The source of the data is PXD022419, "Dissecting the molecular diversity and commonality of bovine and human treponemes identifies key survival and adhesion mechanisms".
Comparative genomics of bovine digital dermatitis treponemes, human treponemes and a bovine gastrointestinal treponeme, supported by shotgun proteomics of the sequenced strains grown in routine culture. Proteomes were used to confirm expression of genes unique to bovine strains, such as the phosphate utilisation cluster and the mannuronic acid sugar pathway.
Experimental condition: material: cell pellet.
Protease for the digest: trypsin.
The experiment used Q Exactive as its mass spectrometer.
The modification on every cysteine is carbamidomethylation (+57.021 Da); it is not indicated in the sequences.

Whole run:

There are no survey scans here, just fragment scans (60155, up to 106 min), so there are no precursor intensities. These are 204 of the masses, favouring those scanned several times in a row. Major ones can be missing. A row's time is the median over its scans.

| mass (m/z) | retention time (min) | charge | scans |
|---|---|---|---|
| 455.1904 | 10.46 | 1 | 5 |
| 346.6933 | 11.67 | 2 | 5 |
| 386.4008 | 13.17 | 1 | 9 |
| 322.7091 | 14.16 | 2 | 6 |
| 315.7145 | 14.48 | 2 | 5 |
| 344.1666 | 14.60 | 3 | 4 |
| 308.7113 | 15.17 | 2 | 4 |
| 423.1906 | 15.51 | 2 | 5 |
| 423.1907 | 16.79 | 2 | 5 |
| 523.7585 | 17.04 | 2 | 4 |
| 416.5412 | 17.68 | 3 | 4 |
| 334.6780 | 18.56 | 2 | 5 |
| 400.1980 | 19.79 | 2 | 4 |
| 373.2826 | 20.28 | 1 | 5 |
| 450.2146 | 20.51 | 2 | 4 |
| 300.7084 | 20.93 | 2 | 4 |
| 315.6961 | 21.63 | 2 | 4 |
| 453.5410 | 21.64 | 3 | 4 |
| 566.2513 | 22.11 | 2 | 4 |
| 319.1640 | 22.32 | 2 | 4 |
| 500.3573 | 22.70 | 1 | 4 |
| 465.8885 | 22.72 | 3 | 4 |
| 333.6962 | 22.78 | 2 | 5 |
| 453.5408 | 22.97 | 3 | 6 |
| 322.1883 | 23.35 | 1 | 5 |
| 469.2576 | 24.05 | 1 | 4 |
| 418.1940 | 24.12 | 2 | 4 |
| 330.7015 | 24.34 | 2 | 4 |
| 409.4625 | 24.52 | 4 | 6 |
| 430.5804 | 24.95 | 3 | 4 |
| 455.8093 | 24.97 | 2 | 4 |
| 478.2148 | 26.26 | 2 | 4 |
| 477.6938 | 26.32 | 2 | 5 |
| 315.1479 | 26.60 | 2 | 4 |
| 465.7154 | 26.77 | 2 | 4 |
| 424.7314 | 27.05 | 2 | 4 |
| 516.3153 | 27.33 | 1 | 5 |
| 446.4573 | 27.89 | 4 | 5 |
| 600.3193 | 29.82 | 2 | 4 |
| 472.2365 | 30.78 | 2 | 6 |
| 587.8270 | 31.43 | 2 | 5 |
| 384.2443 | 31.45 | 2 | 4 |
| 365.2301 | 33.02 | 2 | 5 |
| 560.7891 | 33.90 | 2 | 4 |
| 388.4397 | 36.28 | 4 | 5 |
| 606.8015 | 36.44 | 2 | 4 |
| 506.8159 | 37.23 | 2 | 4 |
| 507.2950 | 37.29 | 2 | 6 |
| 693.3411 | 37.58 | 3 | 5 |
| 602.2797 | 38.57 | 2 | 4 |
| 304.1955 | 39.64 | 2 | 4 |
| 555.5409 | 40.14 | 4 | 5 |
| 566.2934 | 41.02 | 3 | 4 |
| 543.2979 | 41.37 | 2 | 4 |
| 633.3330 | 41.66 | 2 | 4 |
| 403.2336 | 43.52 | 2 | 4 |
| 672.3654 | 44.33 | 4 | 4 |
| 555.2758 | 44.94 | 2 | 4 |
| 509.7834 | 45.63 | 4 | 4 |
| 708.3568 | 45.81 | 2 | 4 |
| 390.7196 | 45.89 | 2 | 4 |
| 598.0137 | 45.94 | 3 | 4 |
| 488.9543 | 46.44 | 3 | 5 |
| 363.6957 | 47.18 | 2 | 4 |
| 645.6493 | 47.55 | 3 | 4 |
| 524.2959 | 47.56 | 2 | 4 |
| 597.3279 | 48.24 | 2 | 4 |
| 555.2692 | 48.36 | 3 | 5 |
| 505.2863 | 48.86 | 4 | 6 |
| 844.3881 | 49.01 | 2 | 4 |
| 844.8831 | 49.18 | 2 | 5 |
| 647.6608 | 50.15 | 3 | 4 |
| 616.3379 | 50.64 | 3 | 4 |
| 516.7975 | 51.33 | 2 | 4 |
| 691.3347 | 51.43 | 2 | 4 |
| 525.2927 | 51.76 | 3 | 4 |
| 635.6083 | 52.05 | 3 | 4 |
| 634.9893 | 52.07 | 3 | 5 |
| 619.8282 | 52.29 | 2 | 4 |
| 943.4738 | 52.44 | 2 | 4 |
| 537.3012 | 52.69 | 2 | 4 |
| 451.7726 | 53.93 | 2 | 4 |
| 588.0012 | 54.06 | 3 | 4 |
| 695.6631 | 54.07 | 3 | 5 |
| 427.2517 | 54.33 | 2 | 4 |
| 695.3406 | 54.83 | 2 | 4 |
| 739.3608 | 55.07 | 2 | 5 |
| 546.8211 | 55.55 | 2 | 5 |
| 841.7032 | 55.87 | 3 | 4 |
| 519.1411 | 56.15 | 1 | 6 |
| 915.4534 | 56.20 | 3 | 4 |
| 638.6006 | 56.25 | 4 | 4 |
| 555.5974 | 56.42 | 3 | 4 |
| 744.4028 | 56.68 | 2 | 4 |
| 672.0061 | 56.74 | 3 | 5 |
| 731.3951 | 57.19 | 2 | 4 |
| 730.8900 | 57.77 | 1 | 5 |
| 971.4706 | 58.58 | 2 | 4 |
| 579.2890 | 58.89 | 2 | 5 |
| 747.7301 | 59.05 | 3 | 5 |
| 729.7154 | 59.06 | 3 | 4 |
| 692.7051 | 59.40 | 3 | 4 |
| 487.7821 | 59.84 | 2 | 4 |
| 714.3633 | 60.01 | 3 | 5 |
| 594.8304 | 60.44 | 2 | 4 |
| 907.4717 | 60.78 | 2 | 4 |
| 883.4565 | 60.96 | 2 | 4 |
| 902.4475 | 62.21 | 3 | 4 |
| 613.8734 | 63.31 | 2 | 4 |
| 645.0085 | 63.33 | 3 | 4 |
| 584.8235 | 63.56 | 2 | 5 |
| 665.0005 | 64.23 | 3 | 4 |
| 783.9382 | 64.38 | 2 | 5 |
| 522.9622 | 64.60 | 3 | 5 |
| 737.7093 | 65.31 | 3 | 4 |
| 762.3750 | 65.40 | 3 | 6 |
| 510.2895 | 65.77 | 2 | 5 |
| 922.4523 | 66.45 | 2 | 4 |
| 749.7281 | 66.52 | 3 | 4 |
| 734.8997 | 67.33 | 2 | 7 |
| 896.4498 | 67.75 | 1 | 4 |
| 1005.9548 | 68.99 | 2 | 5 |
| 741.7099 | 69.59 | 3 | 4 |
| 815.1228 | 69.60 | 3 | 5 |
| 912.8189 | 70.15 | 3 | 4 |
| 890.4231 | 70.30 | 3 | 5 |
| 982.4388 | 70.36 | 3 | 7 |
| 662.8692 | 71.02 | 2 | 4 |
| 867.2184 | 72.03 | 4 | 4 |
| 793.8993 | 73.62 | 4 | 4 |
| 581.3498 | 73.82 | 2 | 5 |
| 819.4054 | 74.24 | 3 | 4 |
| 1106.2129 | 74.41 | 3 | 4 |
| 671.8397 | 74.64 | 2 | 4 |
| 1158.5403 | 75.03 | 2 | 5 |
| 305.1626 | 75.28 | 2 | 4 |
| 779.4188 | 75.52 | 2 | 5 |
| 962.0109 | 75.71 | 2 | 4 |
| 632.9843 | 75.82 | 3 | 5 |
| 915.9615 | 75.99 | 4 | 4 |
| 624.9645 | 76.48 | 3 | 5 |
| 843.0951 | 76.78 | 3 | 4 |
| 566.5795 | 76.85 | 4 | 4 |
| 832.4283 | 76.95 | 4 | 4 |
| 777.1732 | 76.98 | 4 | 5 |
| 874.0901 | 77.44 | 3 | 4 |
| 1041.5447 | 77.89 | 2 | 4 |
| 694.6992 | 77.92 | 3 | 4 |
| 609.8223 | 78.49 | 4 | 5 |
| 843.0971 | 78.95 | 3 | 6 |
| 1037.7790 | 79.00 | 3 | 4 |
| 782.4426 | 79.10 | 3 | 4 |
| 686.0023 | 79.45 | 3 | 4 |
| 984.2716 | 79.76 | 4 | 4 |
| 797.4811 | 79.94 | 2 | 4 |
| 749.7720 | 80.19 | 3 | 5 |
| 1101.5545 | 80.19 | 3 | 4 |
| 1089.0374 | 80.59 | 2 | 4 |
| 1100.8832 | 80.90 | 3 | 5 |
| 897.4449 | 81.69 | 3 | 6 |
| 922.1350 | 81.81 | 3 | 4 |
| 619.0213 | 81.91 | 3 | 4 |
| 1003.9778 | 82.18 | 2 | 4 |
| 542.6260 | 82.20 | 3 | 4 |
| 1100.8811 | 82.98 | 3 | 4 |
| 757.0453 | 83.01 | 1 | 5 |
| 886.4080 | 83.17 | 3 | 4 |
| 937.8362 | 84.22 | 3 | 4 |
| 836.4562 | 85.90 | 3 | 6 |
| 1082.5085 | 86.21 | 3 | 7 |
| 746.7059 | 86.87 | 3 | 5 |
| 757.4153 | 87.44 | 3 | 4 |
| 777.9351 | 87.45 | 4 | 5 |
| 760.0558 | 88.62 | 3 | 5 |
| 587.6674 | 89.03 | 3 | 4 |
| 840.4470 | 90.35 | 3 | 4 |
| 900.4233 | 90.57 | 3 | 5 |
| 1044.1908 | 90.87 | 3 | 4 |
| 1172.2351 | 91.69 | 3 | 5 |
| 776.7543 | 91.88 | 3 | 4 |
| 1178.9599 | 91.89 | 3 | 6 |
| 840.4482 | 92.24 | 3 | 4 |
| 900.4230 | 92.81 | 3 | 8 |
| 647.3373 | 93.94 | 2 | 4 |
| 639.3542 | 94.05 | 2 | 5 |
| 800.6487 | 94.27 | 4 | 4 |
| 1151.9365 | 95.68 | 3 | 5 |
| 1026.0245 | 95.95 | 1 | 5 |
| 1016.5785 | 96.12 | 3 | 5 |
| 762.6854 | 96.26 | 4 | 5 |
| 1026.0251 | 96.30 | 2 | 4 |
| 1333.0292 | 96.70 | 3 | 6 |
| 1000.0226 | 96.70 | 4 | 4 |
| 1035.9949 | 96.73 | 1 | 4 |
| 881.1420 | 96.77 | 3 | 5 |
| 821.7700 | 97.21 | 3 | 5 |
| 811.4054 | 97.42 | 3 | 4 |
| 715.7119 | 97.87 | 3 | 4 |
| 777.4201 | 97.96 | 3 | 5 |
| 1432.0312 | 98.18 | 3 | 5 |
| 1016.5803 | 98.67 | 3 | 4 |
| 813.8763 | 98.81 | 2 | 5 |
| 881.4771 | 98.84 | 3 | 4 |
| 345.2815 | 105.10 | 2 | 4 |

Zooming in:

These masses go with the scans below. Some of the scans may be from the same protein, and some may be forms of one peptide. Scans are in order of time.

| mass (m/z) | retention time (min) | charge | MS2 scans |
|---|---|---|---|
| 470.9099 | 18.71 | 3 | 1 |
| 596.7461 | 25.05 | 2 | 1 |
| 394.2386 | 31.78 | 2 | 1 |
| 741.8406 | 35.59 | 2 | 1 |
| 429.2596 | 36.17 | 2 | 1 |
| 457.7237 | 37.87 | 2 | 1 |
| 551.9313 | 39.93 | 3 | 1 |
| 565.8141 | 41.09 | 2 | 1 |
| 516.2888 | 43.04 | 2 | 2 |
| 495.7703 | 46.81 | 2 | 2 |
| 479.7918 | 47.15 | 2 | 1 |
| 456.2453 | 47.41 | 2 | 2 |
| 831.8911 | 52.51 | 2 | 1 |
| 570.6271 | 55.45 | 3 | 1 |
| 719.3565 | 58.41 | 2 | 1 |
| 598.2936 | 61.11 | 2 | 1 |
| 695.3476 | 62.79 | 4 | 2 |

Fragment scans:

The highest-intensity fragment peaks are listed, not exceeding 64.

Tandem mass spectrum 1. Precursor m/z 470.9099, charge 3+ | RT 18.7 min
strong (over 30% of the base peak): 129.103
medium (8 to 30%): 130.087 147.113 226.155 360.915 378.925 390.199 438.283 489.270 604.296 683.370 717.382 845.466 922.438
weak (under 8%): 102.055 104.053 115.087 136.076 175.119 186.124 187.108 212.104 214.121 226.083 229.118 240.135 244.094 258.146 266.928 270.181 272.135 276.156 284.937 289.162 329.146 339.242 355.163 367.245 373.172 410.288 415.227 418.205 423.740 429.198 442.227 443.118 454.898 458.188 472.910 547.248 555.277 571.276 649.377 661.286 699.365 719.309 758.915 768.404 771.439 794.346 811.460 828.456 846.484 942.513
Ion assignments:
175.119: y1 +R
289.162: y2 +N
418.205: y3 +E
547.248: y4 +E
661.286: y5 +N
367.245: b3 +RPL
438.283: b4 +A
649.377: b6 +PN
272.135: y2-NH3
410.288: a4
102.055: immonium E
First choice: RPLAPNTNEENR 0.90

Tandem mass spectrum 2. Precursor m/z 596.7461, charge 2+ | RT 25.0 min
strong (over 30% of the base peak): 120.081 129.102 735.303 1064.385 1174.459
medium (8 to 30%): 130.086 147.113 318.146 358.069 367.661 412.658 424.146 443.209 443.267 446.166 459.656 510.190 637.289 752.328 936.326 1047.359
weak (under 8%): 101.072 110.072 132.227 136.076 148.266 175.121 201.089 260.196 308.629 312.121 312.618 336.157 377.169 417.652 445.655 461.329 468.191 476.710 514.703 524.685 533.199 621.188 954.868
Ion assignments: no ion series assigned
First choice: no reliable match

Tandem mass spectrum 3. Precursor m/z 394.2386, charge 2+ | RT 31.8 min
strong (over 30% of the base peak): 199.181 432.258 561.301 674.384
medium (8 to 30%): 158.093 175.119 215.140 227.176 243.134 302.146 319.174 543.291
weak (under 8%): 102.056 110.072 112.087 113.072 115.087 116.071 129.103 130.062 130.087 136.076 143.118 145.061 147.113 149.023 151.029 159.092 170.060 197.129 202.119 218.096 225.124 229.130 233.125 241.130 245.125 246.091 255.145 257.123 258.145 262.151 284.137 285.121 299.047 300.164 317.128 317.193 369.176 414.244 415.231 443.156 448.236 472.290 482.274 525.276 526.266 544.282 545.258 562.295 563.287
Ion assignments:
175.119: y1 +R
262.151: y2 +S
319.174: y3 +G
432.258: y4 +I
561.301: y5 +E
674.384: y6 +I
227.176: b2 +II
158.093: y1-NH3
245.125: y2-NH3
302.146: y3-NH3
414.244: y4-H2O
415.231: y4-NH3
543.291: y5-H2O
199.181: a2
145.061: int GS
215.140: int IE-CO
225.124: int IE-H2O
243.134: int IE
258.145: int IGS
102.056: immonium E
112.087: immonium R-NH3
First choice: IIEIGSR 0.99

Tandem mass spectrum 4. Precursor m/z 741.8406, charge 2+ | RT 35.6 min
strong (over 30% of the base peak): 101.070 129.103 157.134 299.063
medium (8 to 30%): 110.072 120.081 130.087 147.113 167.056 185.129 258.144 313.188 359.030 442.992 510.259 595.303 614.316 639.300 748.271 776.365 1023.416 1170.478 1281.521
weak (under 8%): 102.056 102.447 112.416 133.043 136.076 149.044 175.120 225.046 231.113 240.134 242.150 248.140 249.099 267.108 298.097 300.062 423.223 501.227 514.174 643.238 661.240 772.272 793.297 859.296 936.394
Ion assignments:
147.113: y1 +K
423.223: y3 +FE
510.259: y4 +S
639.300: y5 +E
776.365: y6 +H
936.394: y7 +C
1023.416: y8 +S
1170.478: y9 +F
185.129: b2 +AI
313.188: b3 +Q
129.103: y1-H2O
130.087: y1-NH3
258.144: y2-H2O
1281.521: y10-NH3
157.134: a2
242.150: int IQ
249.099: int HE-H2O
267.108: int HE
298.097: int CH
514.174: int SCHE
101.070: immonium Q
102.056: immonium E
110.072: immonium H
120.081: immonium F
133.043: immonium C(cam)
First choice: AIQFSCHESFEK 0.99

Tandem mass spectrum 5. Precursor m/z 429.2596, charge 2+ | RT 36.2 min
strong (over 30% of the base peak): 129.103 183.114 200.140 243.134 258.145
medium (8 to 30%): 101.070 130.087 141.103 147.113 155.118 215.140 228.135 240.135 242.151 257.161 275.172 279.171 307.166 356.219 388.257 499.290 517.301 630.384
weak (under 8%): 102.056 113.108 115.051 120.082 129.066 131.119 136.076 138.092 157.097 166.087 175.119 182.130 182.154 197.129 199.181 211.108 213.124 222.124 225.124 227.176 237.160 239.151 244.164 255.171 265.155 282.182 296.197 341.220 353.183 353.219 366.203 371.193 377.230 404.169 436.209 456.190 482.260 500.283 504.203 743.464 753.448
Ion assignments:
147.113: y1 +K
275.172: y2 +Q
388.257: y3 +I
517.301: y4 +E
630.384: y5 +I
743.464: y6 +L
228.135: b2 +NL
341.220: b3 +I
129.103: y1-H2O
130.087: y1-NH3
257.161: y2-H2O
258.145: y2-NH3
499.290: y4-H2O
211.108: b2-NH3
200.140: a2
199.181: int LI-CO
215.140: int IE-CO
225.124: int IE-H2O
227.176: int LI
242.151: int IQ
243.134: int IE
353.183: int EIQ-H2O
356.219: int LIE
371.193: int EIQ
101.070: immonium Q
102.056: immonium E
First choice: NLIEIQK 0.99

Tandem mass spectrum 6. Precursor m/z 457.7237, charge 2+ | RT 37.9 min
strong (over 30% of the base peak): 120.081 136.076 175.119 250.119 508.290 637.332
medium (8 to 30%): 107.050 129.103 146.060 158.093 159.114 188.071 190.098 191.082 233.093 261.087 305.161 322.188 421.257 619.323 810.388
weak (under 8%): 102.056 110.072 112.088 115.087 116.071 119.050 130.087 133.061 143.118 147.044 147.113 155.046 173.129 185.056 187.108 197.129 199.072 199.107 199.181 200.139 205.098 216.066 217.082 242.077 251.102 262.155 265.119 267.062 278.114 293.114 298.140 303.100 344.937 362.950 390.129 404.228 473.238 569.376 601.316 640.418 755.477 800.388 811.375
Ion assignments:
175.119: y1 +R
322.188: y2 +F
421.257: y3 +V
508.290: y4 +S
637.332: y5 +E
800.388: y6 +Y
278.114: b2 +NY
158.093: y1-NH3
305.161: y2-NH3
404.228: y3-NH3
619.323: y5-H2O
261.087: b2-NH3
390.129: b3-NH3
250.119: a2
159.114: int SV-CO
187.108: int SV
199.072: int ES-H2O
217.082: int ES
265.119: int YE-CO
293.114: int YE
102.056: immonium E
112.088: immonium R-NH3
120.081: immonium F
136.076: immonium Y
First choice: NYESVFR 0.99

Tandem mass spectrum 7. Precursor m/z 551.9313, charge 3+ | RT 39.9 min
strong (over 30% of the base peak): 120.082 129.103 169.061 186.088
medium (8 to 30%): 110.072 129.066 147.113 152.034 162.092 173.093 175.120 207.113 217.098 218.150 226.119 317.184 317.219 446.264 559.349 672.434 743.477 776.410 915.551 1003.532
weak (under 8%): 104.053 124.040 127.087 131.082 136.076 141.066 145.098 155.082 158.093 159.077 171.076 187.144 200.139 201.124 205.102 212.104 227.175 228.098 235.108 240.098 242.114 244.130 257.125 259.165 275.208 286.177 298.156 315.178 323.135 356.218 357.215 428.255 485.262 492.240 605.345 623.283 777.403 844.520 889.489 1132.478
Ion assignments:
175.120: y1 +R
492.240: y4 +TSE
623.283: y5 +M
1132.478: y9
201.124: b2 +LS
158.093: y1-NH3
605.345: b6-H2O
104.053: immonium M
110.072: immonium H
120.082: immonium F
First choice: LSALHTCTFMTSER 0.90
Likely co-fragmented peptide: GQATALIEVAK, 2+, precursor 550.82. Ions: y1 147.113, b2 186.088, y2 218.150, b3 257.125, y3 317.219, y4 446.264, y5 559.349, y6 672.434, y8 844.520, y9 915.551

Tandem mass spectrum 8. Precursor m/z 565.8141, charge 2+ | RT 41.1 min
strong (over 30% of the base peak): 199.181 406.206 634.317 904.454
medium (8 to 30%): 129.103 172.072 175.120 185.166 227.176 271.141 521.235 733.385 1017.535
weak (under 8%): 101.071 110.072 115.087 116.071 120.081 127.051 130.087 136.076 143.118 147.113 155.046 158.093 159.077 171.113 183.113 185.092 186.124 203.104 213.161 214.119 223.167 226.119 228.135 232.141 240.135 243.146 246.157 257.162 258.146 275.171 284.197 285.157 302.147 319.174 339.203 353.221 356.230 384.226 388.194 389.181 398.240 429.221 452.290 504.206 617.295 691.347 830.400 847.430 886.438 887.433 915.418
Ion assignments:
175.120: y1 +R
232.141: y2 +G
319.174: y3 +S
406.206: y4 +S
521.235: y5 +D
634.317: y6 +L
733.385: y7 +V
847.430: y8 +N
904.454: y9 +G
1017.535: y10 +I
227.176: b2 +II
284.197: b3 +G
398.240: b4 +N
158.093: y1-NH3
302.147: y3-NH3
388.194: y4-H2O
389.181: y4-NH3
504.206: y5-NH3
617.295: y6-NH3
830.400: y8-NH3
886.438: y9-H2O
887.433: y9-NH3
199.181: a2
143.118: int IG-CO
171.113: int IG
172.072: int GN
185.166: int VL-CO
186.124: int NV-CO
213.161: int VL
214.119: int NV
271.141: int GNV
285.157: int IGN
384.226: int IGNV
First choice: IIGNVLDSSGR 0.99

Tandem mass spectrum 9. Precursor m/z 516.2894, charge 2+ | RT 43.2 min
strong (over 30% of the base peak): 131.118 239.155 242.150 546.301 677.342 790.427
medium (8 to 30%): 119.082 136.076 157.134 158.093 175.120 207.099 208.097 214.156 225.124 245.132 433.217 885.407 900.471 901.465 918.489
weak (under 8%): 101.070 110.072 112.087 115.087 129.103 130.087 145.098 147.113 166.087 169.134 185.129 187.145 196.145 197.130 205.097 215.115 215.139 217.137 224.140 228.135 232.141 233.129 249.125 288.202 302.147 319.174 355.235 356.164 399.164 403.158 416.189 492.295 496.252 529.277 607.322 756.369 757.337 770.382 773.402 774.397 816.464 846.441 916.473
Ion assignments:
175.120: y1 +R
232.141: y2 +G
319.174: y3 +S
433.217: y4 +N
546.301: y5 +L
677.342: y6 +M
790.427: y7 +L
918.489: y8 +Q
242.150: b2 +IQ
355.235: b3 +L
158.093: y1-NH3
215.115: y2-NH3
302.147: y3-NH3
416.189: y4-NH3
529.277: y5-NH3
773.402: y7-NH3
900.471: y8-H2O
901.465: y8-NH3
224.140: b2-H2O
225.124: b2-NH3
214.156: a2
217.137: int LM-CO
228.135: int LN
245.132: int LM
101.070: immonium Q
112.087: immonium R-NH3
First choice: IQLMLNSGR 0.99

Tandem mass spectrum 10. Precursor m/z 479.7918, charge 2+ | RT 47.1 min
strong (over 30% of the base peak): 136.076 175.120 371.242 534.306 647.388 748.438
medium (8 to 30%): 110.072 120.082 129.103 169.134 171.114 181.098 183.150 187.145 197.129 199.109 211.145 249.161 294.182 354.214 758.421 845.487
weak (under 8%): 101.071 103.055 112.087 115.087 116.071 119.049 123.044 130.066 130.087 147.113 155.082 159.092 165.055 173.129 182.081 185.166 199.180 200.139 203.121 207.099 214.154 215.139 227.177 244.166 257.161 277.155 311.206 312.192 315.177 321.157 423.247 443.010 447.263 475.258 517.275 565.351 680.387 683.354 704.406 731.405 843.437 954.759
Ion assignments:
175.120: y1 +R
371.242: y3 +PV
534.306: y4 +Y
647.388: y5 +L
748.438: y6 +T
845.487: y7 +P
423.247: y7++
211.145: b2 +LP
312.192: b3 +T
257.161: y2-NH3
354.214: y3-NH3
517.275: y4-NH3
731.405: y6-NH3
294.182: b3-H2O
183.150: a2
169.134: int PV-CO
171.114: int PT-CO
181.098: int PT-H2O
187.145: int TL-CO
197.129: int PV
199.109: int PT
215.139: int TL
249.161: int LY-CO
277.155: int LY
475.258: int PTLY
112.087: immonium R-NH3
136.076: immonium Y
First choice: LPTLYPVR 0.99

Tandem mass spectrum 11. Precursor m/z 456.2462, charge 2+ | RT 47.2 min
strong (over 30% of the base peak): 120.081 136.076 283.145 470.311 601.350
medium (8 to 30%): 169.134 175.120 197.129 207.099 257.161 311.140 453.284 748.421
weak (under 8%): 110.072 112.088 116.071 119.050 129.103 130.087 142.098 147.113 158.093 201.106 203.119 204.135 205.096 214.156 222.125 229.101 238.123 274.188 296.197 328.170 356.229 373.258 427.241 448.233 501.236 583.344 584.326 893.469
Ion assignments:
175.120: y1 +R
274.188: y2 +V
373.258: y3 +V
470.311: y4 +P
601.350: y5 +M
748.421: y6 +F
311.140: b2 +YF
158.093: y1-NH3
257.161: y2-NH3
356.229: y3-NH3
453.284: y4-NH3
584.326: y5-NH3
283.145: a2
169.134: int PV-CO
197.129: int PV
201.106: int MP-CO
229.101: int MP
296.197: int PVV
328.170: int MPV
427.241: int MPVV
112.088: immonium R-NH3
120.081: immonium F
136.076: immonium Y
First choice: YFMPVVR 0.99

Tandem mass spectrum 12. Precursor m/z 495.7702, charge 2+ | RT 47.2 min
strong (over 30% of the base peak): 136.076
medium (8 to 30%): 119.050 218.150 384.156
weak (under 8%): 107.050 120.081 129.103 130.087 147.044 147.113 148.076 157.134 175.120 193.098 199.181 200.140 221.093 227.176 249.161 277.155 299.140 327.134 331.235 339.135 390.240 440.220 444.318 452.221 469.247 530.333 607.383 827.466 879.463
Ion assignments:
147.113: y1 +K
218.150: y2 +A
331.235: y3 +L
444.318: y4 +I
607.383: y5 +Y
827.466: y7 +GY
221.093: b2 +YG
384.156: b3 +Y
129.103: y1-H2O
130.087: y1-NH3
200.140: y2-H2O
193.098: a2
199.181: int IL-CO
227.176: int IL
249.161: int YI-CO
277.155: int YI
299.140: int YY-CO
327.134: int YY
390.240: int YIL
440.220: int YYI
136.076: immonium Y
First choice: YGYYILAK 0.99

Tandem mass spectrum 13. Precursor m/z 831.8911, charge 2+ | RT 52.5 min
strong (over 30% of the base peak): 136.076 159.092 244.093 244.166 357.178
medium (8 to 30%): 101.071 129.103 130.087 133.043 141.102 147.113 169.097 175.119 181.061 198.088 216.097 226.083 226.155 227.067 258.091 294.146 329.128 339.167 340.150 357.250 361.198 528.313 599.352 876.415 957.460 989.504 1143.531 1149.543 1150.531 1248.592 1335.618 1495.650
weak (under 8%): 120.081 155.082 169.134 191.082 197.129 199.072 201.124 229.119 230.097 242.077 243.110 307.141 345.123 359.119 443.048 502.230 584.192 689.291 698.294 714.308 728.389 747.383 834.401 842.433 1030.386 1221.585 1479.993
Ion assignments:
147.113: y1 +K
244.166: y2 +P
357.250: y3 +L
528.313: y5 +GN
599.352: y6 +A
728.389: y7 +E
842.433: y8 +N
957.460: y9 +D
1143.531: y10 +W
244.093: b2 +QD
357.178: b3 +L
129.103: y1-H2O
130.087: y1-NH3
226.155: y2-H2O
226.083: b2-H2O
227.067: b2-NH3
339.167: b3-H2O
340.150: b3-NH3
502.230: b4-H2O
689.291: b5-NH3
101.071: a1
216.097: a2
201.124: int DL-CO
229.119: int DL
243.110: int AGN
359.119: int DNE
136.076: immonium Y
159.092: immonium W
First choice: QDLYWDNEAGNLPK 0.99
Likely co-fragmented peptide: APCSVCIETGVEWR, 2+, precursor 832.38. Ions: b2 169.097, y1 175.119, b3 329.128, y2 361.198, y6 747.383, y8 989.504, y9 1149.543

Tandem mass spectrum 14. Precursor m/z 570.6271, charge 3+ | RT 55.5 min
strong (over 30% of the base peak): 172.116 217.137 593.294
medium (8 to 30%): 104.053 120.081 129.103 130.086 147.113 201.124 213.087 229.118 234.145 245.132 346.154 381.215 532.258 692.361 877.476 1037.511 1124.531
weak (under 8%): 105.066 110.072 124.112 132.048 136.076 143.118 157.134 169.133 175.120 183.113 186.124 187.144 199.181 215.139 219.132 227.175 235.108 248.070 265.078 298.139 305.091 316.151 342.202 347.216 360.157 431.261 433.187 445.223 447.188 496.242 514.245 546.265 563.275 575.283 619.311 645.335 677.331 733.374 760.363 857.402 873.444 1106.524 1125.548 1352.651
Ion assignments:
147.113: y1 +K
234.145: y2 +S
381.215: y3 +F
496.242: y4 +D
593.294: y5 +P
692.361: y6 +V
877.476: y8 +GK
1037.511: y9 +C
1124.531: y10 +S
619.311: y11++ +I
1352.651: y12 +D
733.374: y13++ +I
245.132: b2 +MI
129.103: y1-H2O
130.086: y1-NH3
575.283: y5-H2O
1106.524: y10-H2O
217.137: a2
183.113: int IS-H2O
186.124: int GK
199.181: int II-CO
201.124: int IS
213.087: int PD
227.175: int II
229.118: int ID
235.108: int FS
248.070: int SC
298.139: int DIS-H2O
305.091: int SCG
316.151: int DIS
342.202: int IID
346.154: int CGK
360.157: int PDF
433.187: int SCGK
445.223: int CGKV
447.188: int PDFS
104.053: immonium M
120.081: immonium F
First choice: MIIDISCGKVPDFSK 0.99

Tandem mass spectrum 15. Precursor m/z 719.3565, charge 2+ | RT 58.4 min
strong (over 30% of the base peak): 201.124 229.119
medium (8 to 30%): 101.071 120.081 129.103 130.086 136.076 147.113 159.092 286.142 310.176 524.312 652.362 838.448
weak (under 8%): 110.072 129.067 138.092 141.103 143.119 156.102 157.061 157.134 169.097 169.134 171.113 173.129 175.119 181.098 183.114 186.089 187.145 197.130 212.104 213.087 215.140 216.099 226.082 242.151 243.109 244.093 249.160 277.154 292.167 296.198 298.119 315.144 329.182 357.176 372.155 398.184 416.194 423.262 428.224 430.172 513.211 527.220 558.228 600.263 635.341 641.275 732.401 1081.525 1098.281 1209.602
Ion assignments:
147.113: y1 +K
310.176: y2 +Y
423.262: y3 +L
524.312: y4 +T
652.362: y5 +Q
838.448: y6 +W
1081.525: y8 +NE
1209.602: y10 +GA
229.119: b2 +DL
286.142: b3 +G
357.176: b4 +A
600.263: b6 +NE
129.103: y1-H2O
130.086: y1-NH3
292.167: y2-H2O
635.341: y5-NH3
201.124: a2
329.182: a4
129.067: int GA
143.119: int LG-CO
171.113: int LG
186.089: int AN
187.145: int TL-CO
197.130: int TL-H2O
215.140: int TL
216.099: int NE-CO
226.082: int NE-H2O
242.151: int LGA
243.109: int GAN
244.093: int NE
249.160: int LY-CO
277.154: int LY
315.144: int WQ
372.155: int GANE
398.184: int WQT-H2O
416.194: int WQT
430.172: int NEW
558.228: int NEWQ
101.071: immonium Q
136.076: immonium Y
159.092: immonium W
First choice: DLGANEWQTLYK 0.99

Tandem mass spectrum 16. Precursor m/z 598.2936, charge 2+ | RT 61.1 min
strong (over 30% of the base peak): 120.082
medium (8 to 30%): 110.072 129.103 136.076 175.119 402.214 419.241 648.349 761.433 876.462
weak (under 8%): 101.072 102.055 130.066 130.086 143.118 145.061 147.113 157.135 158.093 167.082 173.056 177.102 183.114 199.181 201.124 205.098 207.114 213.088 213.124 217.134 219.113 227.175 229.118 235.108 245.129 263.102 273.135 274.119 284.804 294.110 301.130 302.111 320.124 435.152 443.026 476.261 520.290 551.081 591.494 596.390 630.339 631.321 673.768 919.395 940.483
Ion assignments:
175.119: y1 +R
419.241: y3 +PF
520.290: y4 +T
648.349: y5 +Q
761.433: y6 +I
876.462: y7 +D
173.056: b2 +DG
320.124: b3 +F
435.152: b4 +D
158.093: y1-NH3
402.214: y3-NH3
630.339: y5-H2O
631.321: y5-NH3
302.111: b3-H2O
145.061: a2
177.102: int GF-CO
201.124: int DI-CO
205.098: int GF
217.134: int PF-CO
229.118: int DI
235.108: int FD-CO
245.129: int PF
263.102: int FD
101.072: immonium Q
120.082: immonium F
First choice: DGFDIQTPFR 0.99

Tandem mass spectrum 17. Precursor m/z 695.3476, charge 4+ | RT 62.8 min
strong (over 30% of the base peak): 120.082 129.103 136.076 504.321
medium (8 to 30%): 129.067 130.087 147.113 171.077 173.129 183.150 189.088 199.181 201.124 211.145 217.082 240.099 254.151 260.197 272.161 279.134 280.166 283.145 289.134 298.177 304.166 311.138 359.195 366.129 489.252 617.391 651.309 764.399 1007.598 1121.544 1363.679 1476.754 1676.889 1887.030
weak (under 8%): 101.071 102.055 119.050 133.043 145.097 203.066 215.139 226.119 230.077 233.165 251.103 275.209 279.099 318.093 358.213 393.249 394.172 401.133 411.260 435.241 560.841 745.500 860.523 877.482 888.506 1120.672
Ion assignments:
147.113: y1 +K
275.209: y2 +K
435.241: y3 +C
651.309: y5 +SE
764.399: y6 +L
877.482: y7 +I
1121.544: y9 +DE
1363.679: y11 +NK
1676.889: y14 +SII
1887.030: y16 +PI
217.082: b2 +TD
129.103: y1-H2O
130.087: y1-NH3
401.133: b4-H2O
189.088: a2
173.129: int IS-CO
183.150: int PI-CO
201.124: int IS
203.066: int DS
211.145: int PI
251.103: int DY-CO
279.099: int DY
280.166: int PIS-H2O
283.145: int YF-CO
289.134: int CK
298.177: int PIS
311.138: int YF
318.093: int DSD
366.129: int SDY
411.260: int PISI
102.055: immonium E
120.082: immonium F
133.043: immonium C(cam)
136.076: immonium Y
First choice: TDSDYFYPISIINKDEILSECKK 0.99

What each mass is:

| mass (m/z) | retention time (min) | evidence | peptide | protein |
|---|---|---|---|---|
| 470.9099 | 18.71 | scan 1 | RPLAPNTNEENR | OmpA family protein (A0AAE6IS73) |
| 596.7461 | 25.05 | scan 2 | no label | - |
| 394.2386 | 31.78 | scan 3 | IIEIGSR | ATP-grasp domain-containing protein (A0A0B7GSD6) |
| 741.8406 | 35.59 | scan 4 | AIQFSCHESFEK | ATP-grasp domain-containing protein (A0A0B7GSD6) |
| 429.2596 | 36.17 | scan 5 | NLIEIQK | ATP-grasp domain-containing protein (A0A0B7GSD6) |
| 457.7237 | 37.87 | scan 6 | NYESVFR | OmpA family protein (A0AAE6IS73) |
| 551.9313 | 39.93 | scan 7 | LSALHTCTFMTSER | OmpA family protein (A0AAE6IS73) |
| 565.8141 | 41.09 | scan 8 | IIGNVLDSSGR | ATP-grasp domain-containing protein (A0A0B7GSD6) |
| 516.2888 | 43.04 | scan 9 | IQLMLNSGR | OmpA family protein (A0AAE6IS73) |
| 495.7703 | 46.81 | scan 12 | YGYYILAK | ATP-grasp domain-containing protein (A0A0B7GSD6) |
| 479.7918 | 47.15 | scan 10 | LPTLYPVR | OmpA family protein (A0AAE6IS73) |
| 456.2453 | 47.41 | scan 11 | YFMPVVR | OmpA family protein (A0AAE6IS73) |
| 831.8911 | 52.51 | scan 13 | QDLYWDNEAGNLPK | OmpA family protein (A0AAE6IS73) |
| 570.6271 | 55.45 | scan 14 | MIIDISCGKVPDFSK | ATP-grasp domain-containing protein (A0A0B7GSD6) |
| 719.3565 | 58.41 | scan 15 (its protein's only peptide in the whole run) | DLGANEWQTLYK | ABC transporter permease (A0A0B7GU17) (rests on one peptide) |
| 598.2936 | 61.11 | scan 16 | DGFDIQTPFR | OmpA family protein (A0AAE6IS73) |
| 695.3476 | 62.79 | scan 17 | TDSDYFYPISIINKDEILSECKK | ATP-grasp domain-containing protein (A0A0B7GSD6) |

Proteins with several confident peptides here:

- Scans 1, 6, 7, 9, 10, 11, 13 and 16: 8 peptides of OmpA family protein (FUT82_03865, A0AAE6IS73, Treponema phagedenis). These scans cover residues 78-91, 102-108, 121-127, 155-164, 209-216, 223-236, 243-251 and 388-399 of its 412 residues.
- Scans 3, 4, 5, 8, 12, 14 and 17: 7 peptides of ATP-grasp domain-containing protein (TPHV1_10085, A0A0B7GSD6, Treponema phagedenis). These scans cover residues 41-63, 164-175, 230-236, 266-272, 294-308 and 348-366 of its 366 residues.